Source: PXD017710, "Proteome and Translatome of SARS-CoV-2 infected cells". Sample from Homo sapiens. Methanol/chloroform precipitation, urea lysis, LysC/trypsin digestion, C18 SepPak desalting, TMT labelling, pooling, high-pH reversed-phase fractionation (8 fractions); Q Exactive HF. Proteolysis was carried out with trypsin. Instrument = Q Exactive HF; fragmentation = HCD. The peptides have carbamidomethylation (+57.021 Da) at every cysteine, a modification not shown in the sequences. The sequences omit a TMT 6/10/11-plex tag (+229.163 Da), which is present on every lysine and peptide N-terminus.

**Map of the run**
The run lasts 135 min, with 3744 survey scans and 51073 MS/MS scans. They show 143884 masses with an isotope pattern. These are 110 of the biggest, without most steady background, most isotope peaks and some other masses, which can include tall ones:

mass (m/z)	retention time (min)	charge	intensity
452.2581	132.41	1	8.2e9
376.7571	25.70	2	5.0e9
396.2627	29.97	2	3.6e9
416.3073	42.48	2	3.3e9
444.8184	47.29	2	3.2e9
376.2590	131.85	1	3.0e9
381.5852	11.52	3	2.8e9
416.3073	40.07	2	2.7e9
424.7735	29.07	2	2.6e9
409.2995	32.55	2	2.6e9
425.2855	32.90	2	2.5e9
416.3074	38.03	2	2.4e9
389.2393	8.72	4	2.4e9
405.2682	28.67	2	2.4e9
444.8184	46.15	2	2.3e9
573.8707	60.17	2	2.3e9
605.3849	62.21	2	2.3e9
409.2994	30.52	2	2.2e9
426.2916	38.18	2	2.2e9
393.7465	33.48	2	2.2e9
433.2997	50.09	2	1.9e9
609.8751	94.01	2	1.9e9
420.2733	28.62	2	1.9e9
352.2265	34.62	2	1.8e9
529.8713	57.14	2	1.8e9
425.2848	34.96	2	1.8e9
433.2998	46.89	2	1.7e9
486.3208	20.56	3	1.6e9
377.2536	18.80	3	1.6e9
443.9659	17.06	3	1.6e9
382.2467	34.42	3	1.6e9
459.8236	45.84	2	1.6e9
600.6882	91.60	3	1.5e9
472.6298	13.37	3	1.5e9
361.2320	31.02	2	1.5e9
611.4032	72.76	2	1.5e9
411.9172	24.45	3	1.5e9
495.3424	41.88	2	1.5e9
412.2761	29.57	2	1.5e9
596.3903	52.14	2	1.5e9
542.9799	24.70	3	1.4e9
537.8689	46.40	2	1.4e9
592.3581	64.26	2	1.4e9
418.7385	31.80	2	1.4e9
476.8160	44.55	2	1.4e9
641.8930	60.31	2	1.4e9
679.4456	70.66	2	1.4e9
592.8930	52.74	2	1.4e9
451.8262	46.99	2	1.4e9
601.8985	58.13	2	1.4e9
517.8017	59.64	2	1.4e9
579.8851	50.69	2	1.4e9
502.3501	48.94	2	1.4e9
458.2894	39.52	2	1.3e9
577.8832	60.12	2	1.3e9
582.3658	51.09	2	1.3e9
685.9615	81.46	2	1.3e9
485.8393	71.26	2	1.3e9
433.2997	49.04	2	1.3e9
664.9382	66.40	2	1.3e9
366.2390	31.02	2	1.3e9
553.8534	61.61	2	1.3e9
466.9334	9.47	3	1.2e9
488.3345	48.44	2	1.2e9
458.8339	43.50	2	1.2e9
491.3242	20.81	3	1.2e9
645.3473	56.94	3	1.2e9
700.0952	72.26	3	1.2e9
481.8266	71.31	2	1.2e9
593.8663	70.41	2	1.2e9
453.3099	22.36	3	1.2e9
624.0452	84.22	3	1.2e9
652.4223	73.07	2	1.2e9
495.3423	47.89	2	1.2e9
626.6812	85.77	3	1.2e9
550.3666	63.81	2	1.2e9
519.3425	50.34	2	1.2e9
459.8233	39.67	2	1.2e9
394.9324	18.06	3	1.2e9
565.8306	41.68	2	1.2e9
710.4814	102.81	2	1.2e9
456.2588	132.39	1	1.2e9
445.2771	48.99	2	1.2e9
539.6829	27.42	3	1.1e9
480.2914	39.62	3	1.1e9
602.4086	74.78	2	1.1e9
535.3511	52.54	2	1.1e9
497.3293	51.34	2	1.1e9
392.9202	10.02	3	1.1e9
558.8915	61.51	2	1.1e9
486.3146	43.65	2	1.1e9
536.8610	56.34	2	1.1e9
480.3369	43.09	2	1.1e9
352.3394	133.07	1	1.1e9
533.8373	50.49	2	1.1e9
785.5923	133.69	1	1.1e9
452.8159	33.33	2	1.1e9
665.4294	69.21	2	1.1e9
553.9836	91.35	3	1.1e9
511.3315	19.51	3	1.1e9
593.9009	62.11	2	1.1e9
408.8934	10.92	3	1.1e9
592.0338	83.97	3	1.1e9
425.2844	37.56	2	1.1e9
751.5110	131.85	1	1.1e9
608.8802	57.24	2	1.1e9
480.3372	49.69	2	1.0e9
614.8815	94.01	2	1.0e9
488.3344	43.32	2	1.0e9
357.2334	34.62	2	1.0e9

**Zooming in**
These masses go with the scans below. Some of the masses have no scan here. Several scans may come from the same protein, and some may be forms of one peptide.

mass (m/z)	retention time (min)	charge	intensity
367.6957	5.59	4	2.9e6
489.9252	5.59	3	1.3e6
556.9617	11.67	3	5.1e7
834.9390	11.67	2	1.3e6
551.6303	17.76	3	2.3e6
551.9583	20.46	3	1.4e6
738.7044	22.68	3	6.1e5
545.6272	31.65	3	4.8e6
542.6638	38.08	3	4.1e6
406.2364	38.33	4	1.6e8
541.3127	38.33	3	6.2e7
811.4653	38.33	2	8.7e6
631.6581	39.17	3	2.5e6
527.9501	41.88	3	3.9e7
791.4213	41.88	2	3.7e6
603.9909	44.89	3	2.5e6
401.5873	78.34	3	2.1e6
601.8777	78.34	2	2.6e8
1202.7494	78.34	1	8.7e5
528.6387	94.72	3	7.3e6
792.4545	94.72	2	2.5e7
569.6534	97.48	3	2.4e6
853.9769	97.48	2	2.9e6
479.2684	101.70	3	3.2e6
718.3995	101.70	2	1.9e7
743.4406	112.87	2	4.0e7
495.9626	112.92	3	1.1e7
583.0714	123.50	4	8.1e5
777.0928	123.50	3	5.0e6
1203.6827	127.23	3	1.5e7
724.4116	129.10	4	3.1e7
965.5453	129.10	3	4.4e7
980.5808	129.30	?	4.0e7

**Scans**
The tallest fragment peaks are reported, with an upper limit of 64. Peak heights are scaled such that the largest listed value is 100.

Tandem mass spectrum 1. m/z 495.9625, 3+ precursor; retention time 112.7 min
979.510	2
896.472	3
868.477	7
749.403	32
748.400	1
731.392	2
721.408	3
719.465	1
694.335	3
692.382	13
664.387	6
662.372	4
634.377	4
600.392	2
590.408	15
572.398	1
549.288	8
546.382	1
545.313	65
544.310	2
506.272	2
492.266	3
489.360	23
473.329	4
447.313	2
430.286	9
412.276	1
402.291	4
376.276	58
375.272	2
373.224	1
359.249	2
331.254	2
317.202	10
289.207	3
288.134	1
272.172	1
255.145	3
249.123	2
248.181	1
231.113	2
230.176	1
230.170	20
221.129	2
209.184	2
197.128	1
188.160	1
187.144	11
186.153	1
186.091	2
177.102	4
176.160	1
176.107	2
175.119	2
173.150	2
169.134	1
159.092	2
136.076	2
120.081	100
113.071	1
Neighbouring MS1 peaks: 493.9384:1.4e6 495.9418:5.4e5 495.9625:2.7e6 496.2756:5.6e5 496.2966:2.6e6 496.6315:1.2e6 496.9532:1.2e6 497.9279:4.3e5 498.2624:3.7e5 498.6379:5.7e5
Best candidate: SLDFGFTIK
Conf.: 99%
From: LIM domain only protein 7 (LMO7, Q8WWI1)
Fragment assignments: 376.276 is y1, 489.360 is y2, 590.408 is y3, 317.202 is b1, 430.286 is b2, 545.313 is b3, 692.382 is b4, 749.403 is b5, 896.472 is b6, 359.249 is y1-NH3, 572.398 is y3-H2O, 719.465 is y4-H2O, 412.276 is b2-H2O, 731.392 is b5-H2O, 979.510 is b7-H2O, 289.207 is a1, 402.291 is a2, 664.387 is a4, 721.408 is a5, 868.477 is a6, 221.129 is int(FT-CO), 231.113 is int(FT-H2O), 249.123 is int(FT), 120.081 is imm(F), 230.170 is whole tag

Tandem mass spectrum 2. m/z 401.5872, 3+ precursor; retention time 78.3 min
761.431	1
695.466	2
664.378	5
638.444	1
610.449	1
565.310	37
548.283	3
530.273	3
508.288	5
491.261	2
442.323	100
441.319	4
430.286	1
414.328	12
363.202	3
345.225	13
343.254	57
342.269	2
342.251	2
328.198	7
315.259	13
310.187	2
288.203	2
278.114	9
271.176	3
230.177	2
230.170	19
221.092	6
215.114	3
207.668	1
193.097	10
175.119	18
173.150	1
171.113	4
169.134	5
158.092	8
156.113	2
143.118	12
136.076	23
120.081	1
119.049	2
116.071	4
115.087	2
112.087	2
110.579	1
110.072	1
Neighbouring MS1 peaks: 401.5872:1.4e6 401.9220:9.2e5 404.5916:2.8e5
Best candidate: LVPVGYGIR
Conf.: 99%
From: Elongation factor 1-delta (EEF1D, P29692)
Fragment assignments: 175.119 is y1, 288.203 is y2, 345.225 is y3, 508.288 is y4, 565.310 is y5, 664.378 is y6, 761.431 is y7, 343.254 is b1, 442.323 is b2, 638.444 is b4, 695.466 is b5, 158.092 is y1-NH3, 271.176 is y2-NH3, 328.198 is y3-NH3, 491.261 is y4-NH3, 548.283 is y5-NH3, 315.259 is a1, 414.328 is a2, 610.449 is a4, 143.118 is int(GI-CO), 171.113 is int(GI), 193.097 is int(GY-CO), 221.092 is int(GY), 278.114 is int(GYG), 112.087 is imm(R-NH3), 136.076 is imm(Y), 230.170 is whole tag

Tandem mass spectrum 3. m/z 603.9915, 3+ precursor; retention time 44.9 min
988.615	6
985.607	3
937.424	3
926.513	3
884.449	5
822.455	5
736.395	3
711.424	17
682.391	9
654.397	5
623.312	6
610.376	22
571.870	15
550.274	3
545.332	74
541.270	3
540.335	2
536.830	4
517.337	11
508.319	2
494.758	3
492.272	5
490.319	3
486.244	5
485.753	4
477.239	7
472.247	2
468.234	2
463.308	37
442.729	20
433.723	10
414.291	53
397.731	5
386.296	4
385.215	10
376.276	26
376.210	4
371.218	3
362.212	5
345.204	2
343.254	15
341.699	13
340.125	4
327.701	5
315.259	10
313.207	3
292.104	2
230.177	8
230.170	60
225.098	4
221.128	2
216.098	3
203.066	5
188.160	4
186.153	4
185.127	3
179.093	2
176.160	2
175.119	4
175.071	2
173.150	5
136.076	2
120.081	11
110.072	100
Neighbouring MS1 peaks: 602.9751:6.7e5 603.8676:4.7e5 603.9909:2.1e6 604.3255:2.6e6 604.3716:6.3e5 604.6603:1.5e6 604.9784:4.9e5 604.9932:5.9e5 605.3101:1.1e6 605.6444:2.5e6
Best candidate: IAMHSDSQTFSK
Conf.: 99%
From: Calpain-7 (CAPN7, Q9Y6W3)
Fragment assignments: 376.276 is y1, 463.308 is y2, 610.376 is y3, 711.424 is y4, 926.513 is y6, 343.254 is b1, 414.291 is b2, 545.332 is b3, 682.391 is b4, 341.699 is b4²⁺, 385.215 is b5²⁺, 884.449 is b6, 442.729 is b6²⁺, 486.244 is b7²⁺, 550.274 is b8²⁺, 822.455 is y5-NH3, 376.210 is b5-H2O²⁺, 433.723 is b6-H2O²⁺, 477.239 is b7-H2O²⁺, 541.270 is b8-H2O²⁺, 315.259 is a1, 386.296 is a2, 517.337 is a3, 654.397 is a4, 175.071 is int(SD-CO), 203.066 is int(SD), 216.098 is int(SQ), 225.098 is int(HS), 340.125 is int(HSD), 110.072 is imm(H), 120.081 is imm(F), 230.170 is whole tag

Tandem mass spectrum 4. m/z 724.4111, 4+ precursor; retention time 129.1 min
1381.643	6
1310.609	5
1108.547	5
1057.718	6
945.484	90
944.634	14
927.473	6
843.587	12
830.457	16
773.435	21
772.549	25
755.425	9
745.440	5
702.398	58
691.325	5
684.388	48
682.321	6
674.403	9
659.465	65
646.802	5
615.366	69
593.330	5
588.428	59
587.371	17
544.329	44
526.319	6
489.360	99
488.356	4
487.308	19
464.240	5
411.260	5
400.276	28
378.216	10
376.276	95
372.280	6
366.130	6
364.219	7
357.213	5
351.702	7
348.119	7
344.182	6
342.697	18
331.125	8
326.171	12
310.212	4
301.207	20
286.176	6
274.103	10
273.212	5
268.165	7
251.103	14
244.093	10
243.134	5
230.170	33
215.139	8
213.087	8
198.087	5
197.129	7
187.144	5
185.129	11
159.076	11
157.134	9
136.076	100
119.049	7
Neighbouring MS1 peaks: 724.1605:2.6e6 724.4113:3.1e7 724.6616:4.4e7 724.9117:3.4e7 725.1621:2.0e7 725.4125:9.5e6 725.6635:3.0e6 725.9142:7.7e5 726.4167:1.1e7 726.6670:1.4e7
Best candidate: AVSGASAGDYSDAIETLLTAIAVIK
Conf.: 99%
From: Cleavage and polyadenylation specificity factor subunit 7 (CPSF7, Q8N684)
Fragment assignments: 376.276 is y1, 489.360 is y2, 588.428 is y3, 659.465 is y4, 772.549 is y5, 843.587 is y6, 944.634 is y7, 1057.718 is y8, 301.207 is b1, 400.276 is b2, 487.308 is b3, 544.329 is b4, 615.366 is b5, 702.398 is b6, 773.435 is b7, 830.457 is b8, 945.484 is b9, 1108.547 is b10, 1310.609 is b12, 1381.643 is b13, 526.319 is b4-H2O, 684.388 is b6-H2O, 755.425 is b7-H2O, 927.473 is b9-H2O, 273.212 is a1, 372.280 is a2, 587.371 is a5, 674.403 is a6, 745.440 is a7, 157.134 is int(AI-CO), 159.076 is int(AS), 185.129 is int(AI), 187.144 is int(TL-CO), 197.129 is int(TL-H2O), 215.139 is int(TL), 243.134 is int(IE), 244.093 is int(AGD), 251.103 is int(YS), 268.165 is int(LTA-H2O), 274.103 is int(SDA), 286.176 is int(LTA), 326.171 is int(IET-H2O), 331.125 is int(SAGD), 344.182 is int(IET), 348.119 is int(DYS-H2O), 357.213 is int(TAIA), 366.130 is int(DYS), 136.076 is imm(Y), 230.170 is whole tag

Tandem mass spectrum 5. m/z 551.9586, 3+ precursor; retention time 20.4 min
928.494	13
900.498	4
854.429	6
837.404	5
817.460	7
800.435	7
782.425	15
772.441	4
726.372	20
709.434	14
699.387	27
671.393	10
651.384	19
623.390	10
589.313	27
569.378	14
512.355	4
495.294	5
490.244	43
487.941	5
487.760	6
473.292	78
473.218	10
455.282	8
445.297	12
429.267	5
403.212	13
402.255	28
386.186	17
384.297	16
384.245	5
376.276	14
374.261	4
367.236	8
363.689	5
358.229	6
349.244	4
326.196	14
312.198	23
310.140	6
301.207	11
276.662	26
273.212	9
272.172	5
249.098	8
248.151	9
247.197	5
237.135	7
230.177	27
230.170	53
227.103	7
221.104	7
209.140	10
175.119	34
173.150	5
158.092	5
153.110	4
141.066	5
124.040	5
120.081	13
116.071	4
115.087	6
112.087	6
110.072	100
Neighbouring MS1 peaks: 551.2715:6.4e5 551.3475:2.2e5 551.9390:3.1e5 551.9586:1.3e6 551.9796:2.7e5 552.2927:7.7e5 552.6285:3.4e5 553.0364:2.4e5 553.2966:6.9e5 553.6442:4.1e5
Best candidate: ATAPQ[Deamidated]TQHVSPMR
Conf.: 98%
From: Elongation factor 1-delta (EEF1D, P29692)
Fragment assignments: 175.119 is y1, 403.212 is y3, 490.244 is y4, 589.313 is y5, 726.372 is y6, 363.689 is y6²⁺, 854.429 is y7, 301.207 is b1, 402.255 is b2, 473.292 is b3, 699.387 is b5, 800.435 is b6, 928.494 is b7, 158.092 is y1-NH3, 386.186 is y3-NH3, 473.218 is y4-NH3, 837.404 is y7-NH3, 384.245 is b2-H2O, 455.282 is b3-H2O, 782.425 is b6-H2O, 273.212 is a1, 374.261 is a2, 445.297 is a3, 671.393 is a5, 772.441 is a6, 900.498 is a7, 209.140 is int(HV-CO), 227.103 is int(PQ[Deamidated]), 237.135 is int(HV), 110.072 is imm(H), 112.087 is imm(R-NH3), 230.170 is whole tag

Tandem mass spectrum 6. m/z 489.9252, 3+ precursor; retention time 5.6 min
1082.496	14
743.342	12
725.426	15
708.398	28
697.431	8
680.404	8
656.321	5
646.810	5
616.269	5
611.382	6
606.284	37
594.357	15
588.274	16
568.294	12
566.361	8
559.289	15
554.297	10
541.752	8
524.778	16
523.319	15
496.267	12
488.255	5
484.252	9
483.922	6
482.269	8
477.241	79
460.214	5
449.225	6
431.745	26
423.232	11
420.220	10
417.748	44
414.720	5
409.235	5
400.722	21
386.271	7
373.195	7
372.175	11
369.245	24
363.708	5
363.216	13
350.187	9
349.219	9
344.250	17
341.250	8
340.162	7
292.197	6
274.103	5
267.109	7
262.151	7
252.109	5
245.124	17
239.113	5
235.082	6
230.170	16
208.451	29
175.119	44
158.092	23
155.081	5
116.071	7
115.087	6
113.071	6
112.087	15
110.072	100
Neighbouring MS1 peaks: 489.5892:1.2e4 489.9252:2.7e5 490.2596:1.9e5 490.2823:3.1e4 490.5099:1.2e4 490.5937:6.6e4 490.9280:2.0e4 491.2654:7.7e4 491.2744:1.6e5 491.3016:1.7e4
Best candidate: RPGANHEGSASR
Conf.: 99%
From: Zinc transporter ZIP1 (SLC39A1, Q9NY26)
Fragment assignments: 175.119 is y1, 262.151 is y2, 420.220 is y4, 477.241 is y5, 606.284 is y6, 743.342 is y7, 372.175 is y7²⁺, 1082.496 is y11, 541.752 is y11²⁺, 386.271 is b1, 611.382 is b4, 725.426 is b5, 363.216 is b5²⁺, 431.745 is b6²⁺, 496.267 is b7²⁺, 524.778 is b8²⁺, 568.294 is b9²⁺, 158.092 is y1-NH3, 245.124 is y2-NH3, 460.214 is y5-NH3, 588.274 is y6-H2O, 523.319 is b3-NH3, 594.357 is b4-NH3, 708.398 is b5-NH3, 423.232 is b6-NH3²⁺, 559.289 is b9-H2O²⁺, 697.431 is a5, 483.922 is prec-H2O³⁺, 484.252 is prec-NH3³⁺, 155.081 is int(PG), 239.113 is int(HE-CO), 252.109 is int(NH), 267.109 is int(HE), 274.103 is int(EGS), 340.162 is int(PGAN), 110.072 is imm(H), 112.087 is imm(R-NH3), 230.170 is whole tag

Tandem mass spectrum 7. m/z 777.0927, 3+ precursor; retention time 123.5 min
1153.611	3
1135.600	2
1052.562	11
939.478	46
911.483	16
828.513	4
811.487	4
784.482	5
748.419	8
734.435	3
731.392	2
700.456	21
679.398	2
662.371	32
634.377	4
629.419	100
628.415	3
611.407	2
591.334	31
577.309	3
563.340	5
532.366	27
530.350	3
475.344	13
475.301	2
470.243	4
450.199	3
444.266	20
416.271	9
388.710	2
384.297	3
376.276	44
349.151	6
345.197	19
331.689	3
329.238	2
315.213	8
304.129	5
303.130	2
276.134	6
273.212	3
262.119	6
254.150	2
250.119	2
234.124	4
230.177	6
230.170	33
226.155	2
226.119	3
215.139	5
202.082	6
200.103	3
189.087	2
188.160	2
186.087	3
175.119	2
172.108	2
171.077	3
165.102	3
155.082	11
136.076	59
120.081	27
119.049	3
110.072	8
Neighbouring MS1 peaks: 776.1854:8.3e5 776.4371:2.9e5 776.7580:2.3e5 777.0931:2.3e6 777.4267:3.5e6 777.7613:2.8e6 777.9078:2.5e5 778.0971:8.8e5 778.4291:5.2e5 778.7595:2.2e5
Best candidate: DVFANYLTSNFQAPGVK
Conf.: 99%
From: Zinc finger CCHC domain-containing protein 8 (ZCCHC8, Q6NZY4)
Fragment assignments: 376.276 is y1, 475.344 is y2, 532.366 is y3, 629.419 is y4, 315.213 is y4²⁺, 700.456 is y5, 828.513 is y6, 345.197 is b1, 444.266 is b2, 591.334 is b3, 662.371 is b4, 939.478 is b6, 1052.562 is b7, 1153.611 is b8, 611.407 is y4-H2O, 811.487 is y6-NH3, 1135.600 is b8-H2O, 416.271 is a2, 563.340 is a3, 634.377 is a4, 911.483 is a6, 155.082 is int(PG), 171.077 is int(TS-H2O), 172.108 is int(QA-CO), 186.087 is int(AN), 189.087 is int(TS), 200.103 is int(QA), 202.082 is int(SN), 215.139 is int(LT), 226.119 is int(APG), 234.124 is int(NF-CO), 254.150 is int(PGV), 262.119 is int(NF), 276.134 is int(FQ), 303.130 is int(TSN), 349.151 is int(ANY), 450.199 is int(TSNF), 120.081 is imm(F), 136.076 is imm(Y), 230.170 is whole tag

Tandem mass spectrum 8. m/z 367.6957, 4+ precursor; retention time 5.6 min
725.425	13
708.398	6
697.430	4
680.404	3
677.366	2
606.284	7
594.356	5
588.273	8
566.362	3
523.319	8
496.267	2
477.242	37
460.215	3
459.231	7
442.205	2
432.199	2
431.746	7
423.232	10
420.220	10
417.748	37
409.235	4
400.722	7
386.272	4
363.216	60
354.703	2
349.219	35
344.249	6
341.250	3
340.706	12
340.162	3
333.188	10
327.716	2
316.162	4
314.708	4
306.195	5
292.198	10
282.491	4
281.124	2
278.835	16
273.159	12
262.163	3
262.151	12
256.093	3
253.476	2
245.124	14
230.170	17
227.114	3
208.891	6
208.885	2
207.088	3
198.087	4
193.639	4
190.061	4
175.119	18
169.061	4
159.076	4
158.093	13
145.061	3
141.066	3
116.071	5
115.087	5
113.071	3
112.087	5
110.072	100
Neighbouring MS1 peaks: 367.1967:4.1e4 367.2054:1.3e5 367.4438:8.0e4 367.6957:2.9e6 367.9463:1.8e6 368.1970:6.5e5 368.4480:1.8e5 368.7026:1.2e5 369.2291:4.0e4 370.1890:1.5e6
Same neutral mass as scan 6, in a different charge state and at about the same time. Recurring here: that scan's b5²⁺, b6²⁺, b7²⁺, y1, y2, y4, y5 and y6.
Best candidate: RPGANHEGSASR
Conf.: 99%
From: Zinc transporter ZIP1 (SLC39A1, Q9NY26)
Fragment assignments: 175.119 is y1, 262.151 is y2, 333.188 is y3, 420.220 is y4, 477.242 is y5, 606.284 is y6, 386.272 is b1, 193.639 is b1²⁺, 306.195 is b4²⁺, 725.425 is b5, 363.216 is b5²⁺, 431.746 is b6²⁺, 496.267 is b7²⁺, 158.093 is y1-NH3, 245.124 is y2-NH3, 316.162 is y3-NH3, 459.231 is y5-H2O, 460.215 is y5-NH3, 588.273 is y6-H2O, 523.319 is b3-NH3, 262.163 is b3-NH3²⁺, 594.356 is b4-NH3, 708.398 is b5-NH3, 354.703 is b5-NH3²⁺, 423.232 is b6-NH3²⁺, 697.430 is a5, 141.066 is int(SA-H2O), 145.061 is int(GS), 159.076 is int(SA), 340.162 is int(PGAN), 110.072 is imm(H), 112.087 is imm(R-NH3), 230.170 is whole tag

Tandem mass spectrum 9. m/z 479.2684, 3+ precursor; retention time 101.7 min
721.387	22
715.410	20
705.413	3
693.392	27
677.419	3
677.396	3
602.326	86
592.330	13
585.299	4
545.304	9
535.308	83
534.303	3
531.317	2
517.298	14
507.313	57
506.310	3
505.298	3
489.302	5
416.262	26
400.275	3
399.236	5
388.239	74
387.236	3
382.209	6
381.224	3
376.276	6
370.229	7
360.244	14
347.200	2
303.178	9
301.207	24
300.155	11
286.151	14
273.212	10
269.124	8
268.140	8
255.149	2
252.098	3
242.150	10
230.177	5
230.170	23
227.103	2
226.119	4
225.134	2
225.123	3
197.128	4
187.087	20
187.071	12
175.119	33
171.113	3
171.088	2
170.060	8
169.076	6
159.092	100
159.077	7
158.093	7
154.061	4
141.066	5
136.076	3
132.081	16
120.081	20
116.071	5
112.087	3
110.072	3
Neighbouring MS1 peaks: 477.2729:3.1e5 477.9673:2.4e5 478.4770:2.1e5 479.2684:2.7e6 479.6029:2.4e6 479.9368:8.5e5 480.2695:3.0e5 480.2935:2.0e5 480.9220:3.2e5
Best candidate: ASFWLGELQR
Conf.: 99%
From: Transportin-3 (TNPO3, Q9Y5L0)
Fragment assignments: 175.119 is y1, 303.178 is y2, 416.262 is y3, 545.304 is y4, 602.326 is y5, 715.410 is y6, 301.207 is b1, 388.239 is b2, 535.308 is b3, 721.387 is b4, 158.093 is y1-NH3, 286.151 is y2-NH3, 399.236 is y3-NH3, 585.299 is y5-NH3, 370.229 is b2-H2O, 517.298 is b3-H2O, 273.212 is a1, 360.244 is a2, 507.313 is a3, 693.392 is a4, 159.077 is int(GE-CO), 171.113 is int(LG), 187.071 is int(GE), 242.150 is int(LQ), 300.155 is int(LGE), 112.087 is imm(R-NH3), 120.081 is imm(F), 159.092 is imm(W), 230.170 is whole tag

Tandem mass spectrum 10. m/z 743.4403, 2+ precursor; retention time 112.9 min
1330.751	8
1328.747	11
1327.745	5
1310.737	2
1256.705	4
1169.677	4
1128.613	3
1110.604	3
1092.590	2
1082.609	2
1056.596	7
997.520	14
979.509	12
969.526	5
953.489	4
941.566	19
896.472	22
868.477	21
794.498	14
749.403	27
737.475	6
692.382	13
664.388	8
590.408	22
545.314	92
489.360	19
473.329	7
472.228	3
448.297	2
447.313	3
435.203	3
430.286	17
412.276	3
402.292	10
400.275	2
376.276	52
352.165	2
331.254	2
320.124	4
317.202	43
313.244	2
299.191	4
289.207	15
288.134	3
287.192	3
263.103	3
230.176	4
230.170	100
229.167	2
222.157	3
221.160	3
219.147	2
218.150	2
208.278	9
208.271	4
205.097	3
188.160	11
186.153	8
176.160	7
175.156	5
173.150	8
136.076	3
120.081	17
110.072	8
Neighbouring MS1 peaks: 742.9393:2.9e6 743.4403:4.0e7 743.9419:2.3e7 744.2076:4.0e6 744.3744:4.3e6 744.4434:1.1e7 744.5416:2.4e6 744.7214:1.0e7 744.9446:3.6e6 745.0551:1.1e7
The same neutral mass as scan 1, at another charge and at about the same time. Shared peaks include scan 1's b2, b3, b4, b5, b6, y1, y2 and y3.
Best candidate: SLDFGFTIK
Conf.: 99%
From: LIM domain only protein 7 (LMO7, Q8WWI1)
Fragment assignments: 376.276 is y1, 489.360 is y2, 590.408 is y3, 737.475 is y4, 794.498 is y5, 941.566 is y6, 1056.596 is y7, 1169.677 is y8, 317.202 is b1, 430.286 is b2, 545.314 is b3, 692.382 is b4, 749.403 is b5, 896.472 is b6, 997.520 is b7, 1110.604 is b8, 412.276 is b2-H2O, 979.509 is b7-H2O, 1092.590 is b8-H2O, 289.207 is a1, 402.292 is a2, 664.388 is a4, 868.477 is a6, 969.526 is a7, 1082.609 is a8, 205.097 is int(FG), 263.103 is int(DF), 320.124 is int(DFG), 352.165 is int(FGF), 120.081 is imm(F), 230.170 is whole tag

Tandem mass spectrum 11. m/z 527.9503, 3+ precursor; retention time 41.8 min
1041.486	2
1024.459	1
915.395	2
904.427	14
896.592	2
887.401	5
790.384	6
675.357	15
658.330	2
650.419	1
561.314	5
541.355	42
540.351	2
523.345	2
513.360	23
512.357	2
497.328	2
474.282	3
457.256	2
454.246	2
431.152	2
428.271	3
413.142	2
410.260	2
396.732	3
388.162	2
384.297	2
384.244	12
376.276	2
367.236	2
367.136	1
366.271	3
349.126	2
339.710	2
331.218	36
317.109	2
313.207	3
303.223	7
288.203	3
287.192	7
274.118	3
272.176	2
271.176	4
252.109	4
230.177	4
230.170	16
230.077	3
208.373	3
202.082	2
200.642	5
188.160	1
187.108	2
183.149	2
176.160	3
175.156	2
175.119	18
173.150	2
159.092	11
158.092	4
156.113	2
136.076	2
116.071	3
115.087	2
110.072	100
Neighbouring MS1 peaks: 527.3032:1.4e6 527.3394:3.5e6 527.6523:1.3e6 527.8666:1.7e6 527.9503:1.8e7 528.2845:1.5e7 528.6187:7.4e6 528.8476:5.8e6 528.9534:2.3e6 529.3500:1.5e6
Best candidate: TPLHNDNSWIR
Conf.: 99%
From: LIM domain only protein 7 (LMO7, Q8WWI1)
Fragment assignments: 175.119 is y1, 288.203 is y2, 474.282 is y3, 561.314 is y4, 675.357 is y5, 790.384 is y6, 904.427 is y7, 1041.486 is y8, 331.218 is b1, 428.271 is b2, 541.355 is b3, 339.710 is b4²⁺, 396.732 is b5²⁺, 454.246 is b6²⁺, 158.092 is y1-NH3, 271.176 is y2-NH3, 457.256 is y3-NH3, 658.330 is y5-NH3, 887.401 is y7-NH3, 1024.459 is y8-NH3, 410.260 is b2-H2O, 523.345 is b3-H2O, 303.223 is a1, 513.360 is a3, 202.082 is int(NS), 230.077 is int(ND), 252.109 is int(HN), 274.118 is int(SW), 317.109 is int(DNS), 367.136 is int(HND), 388.162 is int(NSW), 431.152 is int(NDNS), 110.072 is imm(H), 159.092 is imm(W), 230.170 is whole tag

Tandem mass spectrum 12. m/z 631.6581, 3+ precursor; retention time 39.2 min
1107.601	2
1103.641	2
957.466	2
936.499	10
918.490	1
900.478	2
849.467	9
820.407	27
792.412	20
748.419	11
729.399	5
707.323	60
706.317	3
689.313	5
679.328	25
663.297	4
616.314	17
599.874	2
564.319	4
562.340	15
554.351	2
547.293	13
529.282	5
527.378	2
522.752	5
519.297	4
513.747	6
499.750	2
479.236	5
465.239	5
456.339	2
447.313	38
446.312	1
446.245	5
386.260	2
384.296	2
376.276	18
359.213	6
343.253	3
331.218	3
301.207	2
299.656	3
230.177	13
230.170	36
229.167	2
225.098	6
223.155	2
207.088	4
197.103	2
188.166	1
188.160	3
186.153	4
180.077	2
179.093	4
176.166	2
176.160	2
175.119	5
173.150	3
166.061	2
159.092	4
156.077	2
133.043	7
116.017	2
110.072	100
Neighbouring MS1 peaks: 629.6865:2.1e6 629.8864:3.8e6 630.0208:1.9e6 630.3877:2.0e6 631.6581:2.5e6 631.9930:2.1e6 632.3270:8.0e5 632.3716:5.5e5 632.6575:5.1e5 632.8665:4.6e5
Best candidate: ESTCIHSTWDAK
Conf.: 99%
From: Calpain-7 (CAPN7, Q9Y6W3)
Fragment assignments: 376.276 is y1, 447.313 is y2, 562.340 is y3, 748.419 is y4, 849.467 is y5, 936.499 is y6, 359.213 is b1, 446.245 is b2, 547.293 is b3, 707.323 is b4, 820.407 is b5, 957.466 is b6, 479.236 is b6²⁺, 522.752 is b7²⁺, 918.490 is y6-H2O, 529.282 is b3-H2O, 689.313 is b4-H2O, 513.747 is b7-H2O²⁺, 331.218 is a1, 519.297 is a3, 679.328 is a4, 792.412 is a5, 197.103 is int(HS-CO), 207.088 is int(HS-H2O), 225.098 is int(HS), 110.072 is imm(H), 133.043 is imm(C(cam)), 159.092 is imm(W), 230.170 is whole tag

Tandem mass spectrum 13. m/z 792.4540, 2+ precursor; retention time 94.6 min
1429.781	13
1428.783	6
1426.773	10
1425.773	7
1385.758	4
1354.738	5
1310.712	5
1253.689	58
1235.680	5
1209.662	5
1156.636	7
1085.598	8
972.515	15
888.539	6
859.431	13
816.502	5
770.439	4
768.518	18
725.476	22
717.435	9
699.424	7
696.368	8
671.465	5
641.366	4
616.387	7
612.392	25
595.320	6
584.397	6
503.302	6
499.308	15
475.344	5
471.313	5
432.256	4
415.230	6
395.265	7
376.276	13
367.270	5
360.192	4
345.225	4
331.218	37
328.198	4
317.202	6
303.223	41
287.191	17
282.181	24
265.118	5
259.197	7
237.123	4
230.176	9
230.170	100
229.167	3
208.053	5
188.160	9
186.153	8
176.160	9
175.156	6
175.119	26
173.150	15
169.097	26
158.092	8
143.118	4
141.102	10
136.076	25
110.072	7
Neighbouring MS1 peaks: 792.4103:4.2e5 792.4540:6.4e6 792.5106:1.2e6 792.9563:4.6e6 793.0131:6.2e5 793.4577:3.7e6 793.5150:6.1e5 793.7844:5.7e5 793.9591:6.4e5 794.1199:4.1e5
Best candidate: TPAILYTYSGLR
Conf.: 99%
From: Cleavage and polyadenylation specificity factor subunit 7 (CPSF7, Q8N684)
Fragment assignments: 175.119 is y1, 345.225 is y3, 432.256 is y4, 595.320 is y5, 696.368 is y6, 859.431 is y7, 972.515 is y8, 1085.598 is y9, 1156.636 is y10, 1253.689 is y11, 331.218 is b1, 499.308 is b3, 612.392 is b4, 725.476 is b5, 888.539 is b6, 158.092 is y1-NH3, 328.198 is y3-NH3, 415.230 is y4-NH3, 1235.680 is y11-H2O, 303.223 is a1, 471.313 is a3, 584.397 is a4, 141.102 is int(PA-CO), 169.097 is int(PA), 237.123 is int(YT-CO), 265.118 is int(YT), 282.181 is int(PAI), 395.265 is int(PAIL), 136.076 is imm(Y), 230.170 is whole tag

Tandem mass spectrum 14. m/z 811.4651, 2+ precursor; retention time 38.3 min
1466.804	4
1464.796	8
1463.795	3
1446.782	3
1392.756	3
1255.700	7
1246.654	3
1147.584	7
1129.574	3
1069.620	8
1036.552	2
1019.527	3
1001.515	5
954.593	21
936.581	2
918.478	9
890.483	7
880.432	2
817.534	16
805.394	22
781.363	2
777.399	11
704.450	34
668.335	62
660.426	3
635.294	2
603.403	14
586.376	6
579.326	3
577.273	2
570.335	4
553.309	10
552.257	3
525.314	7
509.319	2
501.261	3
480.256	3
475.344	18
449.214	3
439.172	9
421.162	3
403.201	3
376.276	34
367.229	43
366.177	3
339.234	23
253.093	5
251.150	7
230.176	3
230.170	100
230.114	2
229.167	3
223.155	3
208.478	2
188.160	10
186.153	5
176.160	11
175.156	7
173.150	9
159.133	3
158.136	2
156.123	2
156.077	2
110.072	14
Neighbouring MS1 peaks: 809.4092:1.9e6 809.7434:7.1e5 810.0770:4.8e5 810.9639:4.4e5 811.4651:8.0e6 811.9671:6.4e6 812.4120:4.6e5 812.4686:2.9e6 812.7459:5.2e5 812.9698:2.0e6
Best candidate: HWDHLTQVK
Conf.: 99%
From: Enoyl-CoA hydratase, mitochondrial (ECHS1, P30084)
Fragment assignments: 376.276 is y1, 475.344 is y2, 603.403 is y3, 704.450 is y4, 817.534 is y5, 954.593 is y6, 1069.620 is y7, 1255.700 is y8, 367.229 is b1, 553.309 is b2, 668.335 is b3, 805.394 is b4, 403.201 is b4²⁺, 918.478 is b5, 1019.527 is b6, 1147.584 is b7, 1246.654 is b8, 586.376 is y3-NH3, 936.581 is y6-H2O, 1001.515 is b6-H2O, 501.261 is b6-H2O²⁺, 1129.574 is b7-H2O, 339.234 is a1, 525.314 is a2, 777.399 is a4, 890.483 is a5, 223.155 is int(HL-CO), 230.114 is int(TQ), 251.150 is int(HL), 253.093 is int(DH), 366.177 is int(DHL), 439.172 is int(WDH), 480.256 is int(HLTQ), 552.257 is int(WDHL), 110.072 is imm(H), 230.170 is whole tag

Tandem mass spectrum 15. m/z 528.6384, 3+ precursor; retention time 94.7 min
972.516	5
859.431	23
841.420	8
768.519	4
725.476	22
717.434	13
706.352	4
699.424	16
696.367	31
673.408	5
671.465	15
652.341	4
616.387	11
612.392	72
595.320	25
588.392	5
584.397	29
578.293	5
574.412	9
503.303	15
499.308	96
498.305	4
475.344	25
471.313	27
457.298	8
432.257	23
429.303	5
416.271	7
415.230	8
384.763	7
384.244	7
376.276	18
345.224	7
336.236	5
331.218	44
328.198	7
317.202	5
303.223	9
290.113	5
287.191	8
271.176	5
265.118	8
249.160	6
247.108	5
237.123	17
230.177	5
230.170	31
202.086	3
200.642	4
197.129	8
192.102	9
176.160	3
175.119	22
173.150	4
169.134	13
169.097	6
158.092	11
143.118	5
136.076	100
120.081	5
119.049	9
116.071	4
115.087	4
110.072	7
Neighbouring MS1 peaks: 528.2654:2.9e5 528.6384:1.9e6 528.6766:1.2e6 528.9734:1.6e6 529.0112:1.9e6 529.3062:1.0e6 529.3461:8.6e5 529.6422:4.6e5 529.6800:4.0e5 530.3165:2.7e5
Same neutral mass as scan 13, in a different charge state and at about the same time. Recurring here: that scan's b5, y1, y3, y4, y5, y6, y7 and y8.
Best candidate: TPAILYTYSGLR
Conf.: 99%
From: Cleavage and polyadenylation specificity factor subunit 7 (CPSF7, Q8N684)
Fragment assignments: 175.119 is y1, 345.224 is y3, 432.257 is y4, 595.320 is y5, 696.367 is y6, 859.431 is y7, 972.516 is y8, 331.218 is b1, 499.308 is b3, 612.392 is b4, 725.476 is b5, 158.092 is y1-NH3, 271.176 is y2-NH3, 328.198 is y3-NH3, 415.230 is y4-NH3, 578.293 is y5-NH3, 841.420 is y7-H2O, 303.223 is a1, 471.313 is a3, 584.397 is a4, 169.097 is int(PA), 237.123 is int(YT-CO), 247.108 is int(YT-H2O), 265.118 is int(YT), 136.076 is imm(Y), 230.170 is whole tag

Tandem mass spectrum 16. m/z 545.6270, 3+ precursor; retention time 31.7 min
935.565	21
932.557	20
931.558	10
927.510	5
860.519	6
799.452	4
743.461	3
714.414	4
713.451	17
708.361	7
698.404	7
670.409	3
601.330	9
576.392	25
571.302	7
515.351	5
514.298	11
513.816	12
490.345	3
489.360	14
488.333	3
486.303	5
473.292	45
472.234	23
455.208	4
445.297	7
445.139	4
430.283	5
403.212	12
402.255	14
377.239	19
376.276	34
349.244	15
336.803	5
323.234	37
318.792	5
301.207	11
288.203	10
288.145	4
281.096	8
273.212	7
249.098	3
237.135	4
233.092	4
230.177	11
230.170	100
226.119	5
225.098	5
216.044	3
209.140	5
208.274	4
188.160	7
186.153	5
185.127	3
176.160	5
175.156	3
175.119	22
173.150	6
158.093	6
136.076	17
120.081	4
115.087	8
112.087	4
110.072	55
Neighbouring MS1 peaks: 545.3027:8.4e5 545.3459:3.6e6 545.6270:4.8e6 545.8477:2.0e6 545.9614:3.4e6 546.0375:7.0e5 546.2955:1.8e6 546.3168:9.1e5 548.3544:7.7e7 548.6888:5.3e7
Relative to scan 5, the neutral mass is about 18.99 Da lighter. Recurring here: that scan's b1, b2, b3, y1 and y3.
Best candidate: ATAPQTQHVS[Dehydrated]PMR
Conf.: 90%
From: Elongation factor 1-delta (EEF1D, P29692)
Fragment assignments: 175.119 is y1, 403.212 is y3, 472.234 is y4, 571.302 is y5, 708.361 is y6, 301.207 is b1, 402.255 is b2, 473.292 is b3, 698.404 is b5, 799.452 is b6, 927.510 is b7, 158.093 is y1-NH3, 455.208 is y4-NH3, 273.212 is a1, 445.297 is a3, 670.409 is a5, 110.072 is imm(H), 112.087 is imm(R-NH3), 230.170 is whole tag

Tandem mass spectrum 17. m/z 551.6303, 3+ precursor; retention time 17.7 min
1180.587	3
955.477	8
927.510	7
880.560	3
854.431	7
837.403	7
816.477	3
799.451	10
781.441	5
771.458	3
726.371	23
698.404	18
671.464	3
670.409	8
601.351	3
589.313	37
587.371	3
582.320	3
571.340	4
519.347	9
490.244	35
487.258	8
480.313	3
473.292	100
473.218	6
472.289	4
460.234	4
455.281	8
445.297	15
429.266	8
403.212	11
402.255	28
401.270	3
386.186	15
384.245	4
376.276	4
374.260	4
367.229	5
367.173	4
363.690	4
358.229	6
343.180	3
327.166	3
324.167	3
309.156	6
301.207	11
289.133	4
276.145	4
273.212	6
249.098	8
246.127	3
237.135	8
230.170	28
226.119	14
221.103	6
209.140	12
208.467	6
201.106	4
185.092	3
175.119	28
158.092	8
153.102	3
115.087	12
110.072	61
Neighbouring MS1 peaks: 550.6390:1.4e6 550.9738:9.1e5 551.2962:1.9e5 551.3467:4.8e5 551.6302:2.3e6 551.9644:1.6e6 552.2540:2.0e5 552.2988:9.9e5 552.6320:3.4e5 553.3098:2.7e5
Relative to scan 5, the neutral mass is about 0.98 Da lighter. Recurring here: that scan's b3, y1, y3, y4, y5, y6, y6²⁺ and y7. Shifted by that mass: that scan's b5 to 698.404, b6 to 799.451, b7 to 927.510.
Best candidate: ATAPQTQHVSPMR
Conf.: 99%
From: Elongation factor 1-delta (EEF1D, P29692)
Fragment assignments: 175.119 is y1, 403.212 is y3, 490.244 is y4, 589.313 is y5, 726.371 is y6, 363.690 is y6²⁺, 854.431 is y7, 955.477 is y8, 1180.587 is y10, 301.207 is b1, 402.255 is b2, 473.292 is b3, 698.404 is b5, 799.451 is b6, 927.510 is b7, 582.320 is b9²⁺, 158.092 is y1-NH3, 289.133 is y2-NH3, 386.186 is y3-NH3, 473.218 is y4-NH3, 837.403 is y7-NH3, 384.245 is b2-H2O, 455.281 is b3-H2O, 781.441 is b6-H2O, 273.212 is a1, 374.260 is a2, 445.297 is a3, 670.409 is a5, 771.458 is a6, 185.092 is int(SP), 209.140 is int(HV-CO), 226.119 is int(PQ), 237.135 is int(HV), 309.156 is int(PQT-H2O), 324.167 is int(HVS), 327.166 is int(PQT), 367.173 is int(TQH), 110.072 is imm(H), 230.170 is whole tag

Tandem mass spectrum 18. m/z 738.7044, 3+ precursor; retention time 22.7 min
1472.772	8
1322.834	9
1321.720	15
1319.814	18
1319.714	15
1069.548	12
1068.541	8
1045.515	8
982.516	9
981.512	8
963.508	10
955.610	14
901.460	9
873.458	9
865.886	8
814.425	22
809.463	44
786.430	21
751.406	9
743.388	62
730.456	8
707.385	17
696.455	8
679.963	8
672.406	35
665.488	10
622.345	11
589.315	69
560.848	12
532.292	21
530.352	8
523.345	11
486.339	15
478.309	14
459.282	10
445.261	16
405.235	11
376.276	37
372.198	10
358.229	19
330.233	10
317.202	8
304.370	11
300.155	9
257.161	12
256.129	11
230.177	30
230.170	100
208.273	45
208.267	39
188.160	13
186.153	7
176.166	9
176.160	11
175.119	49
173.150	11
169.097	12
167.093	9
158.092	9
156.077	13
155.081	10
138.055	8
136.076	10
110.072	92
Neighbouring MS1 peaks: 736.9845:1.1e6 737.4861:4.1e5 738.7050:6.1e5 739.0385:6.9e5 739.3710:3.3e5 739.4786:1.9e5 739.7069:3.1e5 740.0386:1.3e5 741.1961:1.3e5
Best candidate: QSSGPGASSGTSGDHGELVVR
Conf.: 99%
From: a variant or close relative of Elongation factor 1-delta (EEF1D, P29692)
Fragment assignments: 175.119 is y1, 486.339 is y4, 672.406 is y6, 809.463 is y7, 405.235 is y7²⁺, 981.512 is y9, 1068.541 is y10, 358.229 is b1, 445.261 is b2, 532.292 is b3, 589.315 is b4, 743.388 is b6, 814.425 is b7, 901.460 is b8, 1045.515 is b10, 158.092 is y1-NH3, 257.161 is y2-NH3, 963.508 is y9-H2O, 330.233 is a1, 786.430 is a7, 873.458 is a8, 155.081 is int(GP), 300.155 is int(GEL), 110.072 is imm(H), 230.170 is whole tag, 982.516 is y9 M+1

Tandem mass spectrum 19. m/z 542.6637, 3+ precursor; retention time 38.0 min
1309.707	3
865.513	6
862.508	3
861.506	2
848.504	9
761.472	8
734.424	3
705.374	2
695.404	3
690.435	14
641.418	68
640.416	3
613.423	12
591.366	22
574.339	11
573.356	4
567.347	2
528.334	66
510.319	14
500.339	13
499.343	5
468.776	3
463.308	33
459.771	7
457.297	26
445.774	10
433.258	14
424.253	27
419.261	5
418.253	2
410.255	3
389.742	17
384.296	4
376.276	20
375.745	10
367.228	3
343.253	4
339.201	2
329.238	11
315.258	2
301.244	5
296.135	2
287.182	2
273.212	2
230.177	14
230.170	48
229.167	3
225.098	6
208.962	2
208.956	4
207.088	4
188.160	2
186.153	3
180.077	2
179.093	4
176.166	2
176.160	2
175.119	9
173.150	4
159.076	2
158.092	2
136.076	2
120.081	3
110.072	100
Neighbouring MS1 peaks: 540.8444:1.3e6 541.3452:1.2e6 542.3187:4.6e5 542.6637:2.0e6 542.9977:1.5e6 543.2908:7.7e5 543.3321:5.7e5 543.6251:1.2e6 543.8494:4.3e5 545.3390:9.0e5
Best candidate: VQALHSAVQSK
Conf.: 99%
From: Calpain-7 (CAPN7, Q9Y6W3)
Fragment assignments: 376.276 is y1, 463.308 is y2, 591.366 is y3, 690.435 is y4, 761.472 is y5, 848.504 is y6, 329.238 is b1, 457.297 is b2, 528.334 is b3, 641.418 is b4, 389.742 is b5²⁺, 865.513 is b6, 433.258 is b6²⁺, 468.776 is b7²⁺, 573.356 is y3-H2O, 574.339 is y3-NH3, 287.182 is y3-H2O²⁺, 510.319 is b3-H2O, 424.253 is b6-H2O²⁺, 459.771 is b7-H2O²⁺, 301.244 is a1, 500.339 is a3, 613.423 is a4, 159.076 is int(SA), 207.088 is int(HS-H2O), 225.098 is int(HS), 296.135 is int(HSA), 110.072 is imm(H), 230.170 is whole tag

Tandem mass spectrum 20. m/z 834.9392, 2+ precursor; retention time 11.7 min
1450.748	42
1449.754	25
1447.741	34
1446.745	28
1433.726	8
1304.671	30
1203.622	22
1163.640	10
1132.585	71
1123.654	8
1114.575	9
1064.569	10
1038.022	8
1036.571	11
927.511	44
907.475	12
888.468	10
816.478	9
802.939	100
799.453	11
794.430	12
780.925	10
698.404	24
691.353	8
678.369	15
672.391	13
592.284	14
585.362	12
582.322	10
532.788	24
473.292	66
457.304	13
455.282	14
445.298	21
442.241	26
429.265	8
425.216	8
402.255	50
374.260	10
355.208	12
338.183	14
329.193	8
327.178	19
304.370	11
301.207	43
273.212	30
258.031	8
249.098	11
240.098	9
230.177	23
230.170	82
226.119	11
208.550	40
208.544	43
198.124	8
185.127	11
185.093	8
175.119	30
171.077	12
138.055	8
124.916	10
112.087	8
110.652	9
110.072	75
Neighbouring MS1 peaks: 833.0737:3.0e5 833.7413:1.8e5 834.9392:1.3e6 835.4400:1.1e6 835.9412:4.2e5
Relative to scan 17, the neutral mass is about 15.99 Da heavier. Recurring here: that scan's b1, b2, b3, b5, b6, b7, b9²⁺ and y1.
Best candidate: ATAPQTQHVSPM[Oxidation]R
Conf.: 99%
From: Elongation factor 1-delta (EEF1D, P29692)
Fragment assignments: 175.119 is y1, 301.207 is b1, 402.255 is b2, 473.292 is b3, 698.404 is b5, 799.453 is b6, 927.511 is b7, 1064.569 is b8, 532.788 is b8²⁺, 1163.640 is b9, 582.322 is b9²⁺, 355.208 is y3-CH4SO, 442.241 is y4-CH4SO, 678.369 is y6-CH4SO, 907.475 is y8-CH4SO, 1132.585 is y10-CH4SO, 1203.622 is y11-CH4SO, 1304.671 is y12-CH4SO, 455.282 is b3-H2O, 273.212 is a1, 374.260 is a2, 445.298 is a3, 1036.571 is a8, 802.939 is prec-CH4SO²⁺, 592.284 is int(PQTQH), 691.353 is int(PQTQHV), 110.072 is imm(H), 112.087 is imm(R-NH3), 230.170 is whole tag

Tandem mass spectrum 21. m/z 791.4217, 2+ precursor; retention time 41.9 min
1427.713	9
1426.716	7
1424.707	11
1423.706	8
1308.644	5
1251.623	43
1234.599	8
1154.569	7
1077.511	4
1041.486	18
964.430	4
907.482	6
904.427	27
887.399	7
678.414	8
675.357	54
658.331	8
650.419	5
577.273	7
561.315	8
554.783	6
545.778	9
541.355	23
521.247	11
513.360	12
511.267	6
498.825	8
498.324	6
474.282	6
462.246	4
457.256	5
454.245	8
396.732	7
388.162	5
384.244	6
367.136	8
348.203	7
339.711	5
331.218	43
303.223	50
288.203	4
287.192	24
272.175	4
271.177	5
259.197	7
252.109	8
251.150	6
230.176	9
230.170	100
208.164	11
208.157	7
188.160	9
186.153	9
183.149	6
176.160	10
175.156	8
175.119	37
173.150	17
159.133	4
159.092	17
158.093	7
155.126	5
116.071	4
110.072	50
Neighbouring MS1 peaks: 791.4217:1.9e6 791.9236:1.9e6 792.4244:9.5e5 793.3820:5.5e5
Same neutral mass as scan 11, in a different charge state and at about the same time. Shared peaks include that scan's b6²⁺, y1, y2, y3, y4, y5, y7 and y8.
Best candidate: TPLHNDNSWIR
Conf.: 99%
From: LIM domain only protein 7 (LMO7, Q8WWI1)
Fragment assignments: 175.119 is y1, 288.203 is y2, 474.282 is y3, 561.315 is y4, 675.357 is y5, 904.427 is y7, 1041.486 is y8, 521.247 is y8²⁺, 1154.569 is y9, 1251.623 is y10, 331.218 is b1, 541.355 is b3, 678.414 is b4, 396.732 is b5²⁺, 907.482 is b6, 454.245 is b6²⁺, 511.267 is b7²⁺, 554.783 is b8²⁺, 158.093 is y1-NH3, 271.177 is y2-NH3, 457.256 is y3-NH3, 658.331 is y5-NH3, 887.399 is y7-NH3, 1234.599 is y10-NH3, 545.778 is b8-H2O²⁺, 303.223 is a1, 513.360 is a3, 650.419 is a4, 251.150 is int(LH), 252.109 is int(HN), 348.203 is int(PLH), 367.136 is int(HND), 388.162 is int(NSW), 462.246 is int(PLHN), 577.273 is int(PLHND), 110.072 is imm(H), 159.092 is imm(W), 230.170 is whole tag

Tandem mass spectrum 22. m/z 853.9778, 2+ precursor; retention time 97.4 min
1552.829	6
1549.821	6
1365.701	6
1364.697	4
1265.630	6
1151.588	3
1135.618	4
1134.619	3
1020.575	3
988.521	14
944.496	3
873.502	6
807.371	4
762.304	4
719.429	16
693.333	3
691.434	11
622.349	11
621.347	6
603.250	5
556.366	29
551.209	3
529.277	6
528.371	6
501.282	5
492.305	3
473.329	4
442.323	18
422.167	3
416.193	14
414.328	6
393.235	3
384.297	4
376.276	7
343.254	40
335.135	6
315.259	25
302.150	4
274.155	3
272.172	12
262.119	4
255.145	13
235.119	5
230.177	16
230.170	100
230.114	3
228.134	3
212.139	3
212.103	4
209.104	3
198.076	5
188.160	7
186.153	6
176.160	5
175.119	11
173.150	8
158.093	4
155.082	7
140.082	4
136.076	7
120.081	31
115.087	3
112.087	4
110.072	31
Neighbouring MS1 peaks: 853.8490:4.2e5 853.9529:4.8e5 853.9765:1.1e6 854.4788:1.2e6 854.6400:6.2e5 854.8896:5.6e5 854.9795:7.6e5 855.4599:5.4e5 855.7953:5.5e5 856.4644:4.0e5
Best candidate: LVNYPGFNISTPR
Conf.: 99%
From: Zinc finger CCHC domain-containing protein 8 (ZCCHC8, Q6NZY4)
Fragment assignments: 175.119 is y1, 272.172 is y2, 988.521 is y9, 1151.588 is y10, 1265.630 is y11, 1364.697 is y12, 343.254 is b1, 442.323 is b2, 556.366 is b3, 719.429 is b4, 873.502 is b6, 1020.575 is b7, 1134.619 is b8, 158.093 is y1-NH3, 255.145 is y2-NH3, 315.259 is a1, 414.328 is a2, 528.371 is a3, 691.434 is a4, 155.082 is int(PG), 228.134 is int(NI), 262.119 is int(FN), 302.150 is int(PGF), 416.193 is int(PGFN), 529.277 is int(PGFNI), 112.087 is imm(R-NH3), 120.081 is imm(F), 136.076 is imm(Y), 230.170 is whole tag, 1135.618 is b8 M+1, 1365.701 is y12 M+1

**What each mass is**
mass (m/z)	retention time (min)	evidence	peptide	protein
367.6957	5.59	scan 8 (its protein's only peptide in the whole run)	RPGANHEGSASR	SLC39A1 (rests on one peptide)
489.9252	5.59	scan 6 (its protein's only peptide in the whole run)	RPGANHEGSASR	SLC39A1 (rests on one peptide)
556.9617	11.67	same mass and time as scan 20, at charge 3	ATAPQTQHVSPM[Oxidation]R	EEF1D
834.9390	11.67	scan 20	ATAPQTQHVSPM[Oxidation]R	EEF1D
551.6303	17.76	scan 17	ATAPQTQHVSPMR	EEF1D
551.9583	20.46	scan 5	ATAPQ[Deamidated]TQHVSPMR	EEF1D
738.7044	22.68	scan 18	QSSGPGASSGTSGDHGELVVR	a variant or close relative of EEF1D
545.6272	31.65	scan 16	ATAPQTQHVS[Dehydrated]PMR	EEF1D
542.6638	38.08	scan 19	VQALHSAVQSK	CAPN7
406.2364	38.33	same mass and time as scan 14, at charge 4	HWDHLTQVK	ECHS1
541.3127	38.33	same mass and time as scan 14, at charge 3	HWDHLTQVK	ECHS1
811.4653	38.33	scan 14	HWDHLTQVK	ECHS1
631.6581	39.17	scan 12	ESTCIHSTWDAK	CAPN7
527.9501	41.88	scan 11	TPLHNDNSWIR	LMO7
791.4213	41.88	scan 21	TPLHNDNSWIR	LMO7
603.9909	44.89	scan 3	IAMHSDSQTFSK	CAPN7
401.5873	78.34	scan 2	LVPVGYGIR	EEF1D
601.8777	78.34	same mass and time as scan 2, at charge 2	LVPVGYGIR	EEF1D
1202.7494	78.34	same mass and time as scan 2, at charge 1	LVPVGYGIR	EEF1D
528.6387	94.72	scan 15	TPAILYTYSGLR	CPSF7
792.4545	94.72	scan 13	TPAILYTYSGLR	CPSF7
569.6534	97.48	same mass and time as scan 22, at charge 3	LVNYPGFNISTPR	ZCCHC8
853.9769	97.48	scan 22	LVNYPGFNISTPR	ZCCHC8
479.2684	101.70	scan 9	ASFWLGELQR	TNPO3
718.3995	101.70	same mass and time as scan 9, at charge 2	ASFWLGELQR	TNPO3
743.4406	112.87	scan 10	SLDFGFTIK	LMO7
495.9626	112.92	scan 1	SLDFGFTIK	LMO7
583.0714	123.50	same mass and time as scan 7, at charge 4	DVFANYLTSNFQAPGVK	ZCCHC8
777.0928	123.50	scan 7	DVFANYLTSNFQAPGVK	ZCCHC8
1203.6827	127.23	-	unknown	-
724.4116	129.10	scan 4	AVSGASAGDYSDAIETLLTAIAVIK	CPSF7
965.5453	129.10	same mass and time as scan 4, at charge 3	AVSGASAGDYSDAIETLLTAIAVIK	CPSF7
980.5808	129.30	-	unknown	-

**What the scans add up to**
- Scans 1, 10, 11 and 21: 2 peptides of LIM domain only protein 7 (LMO7, Q8WWI1). These scans cover residues 1052-1060 and 1478-1488 of its 1683 residues.
- Scans 2, 5, 16, 17, 18 and 20: 3 peptides of Elongation factor 1-delta (EEF1D, P29692) or of its close relatives.
- Scans 3, 12 and 19: 3 peptides of Calpain-7 (CAPN7, Q9Y6W3). These scans cover residues 64-74, 408-419 and 545-556 of its 813 residues.
- Scans 4, 13 and 15: 2 peptides of Cleavage and polyadenylation specificity factor subunit 7 (CPSF7, Q8N684). These scans cover residues 67-78 and 355-379 of its 471 residues.
- Scans 7 and 22: 2 peptides of Zinc finger CCHC domain-containing protein 8 (ZCCHC8, Q6NZY4). These scans cover residues 364-376 and 397-413 of its 707 residues.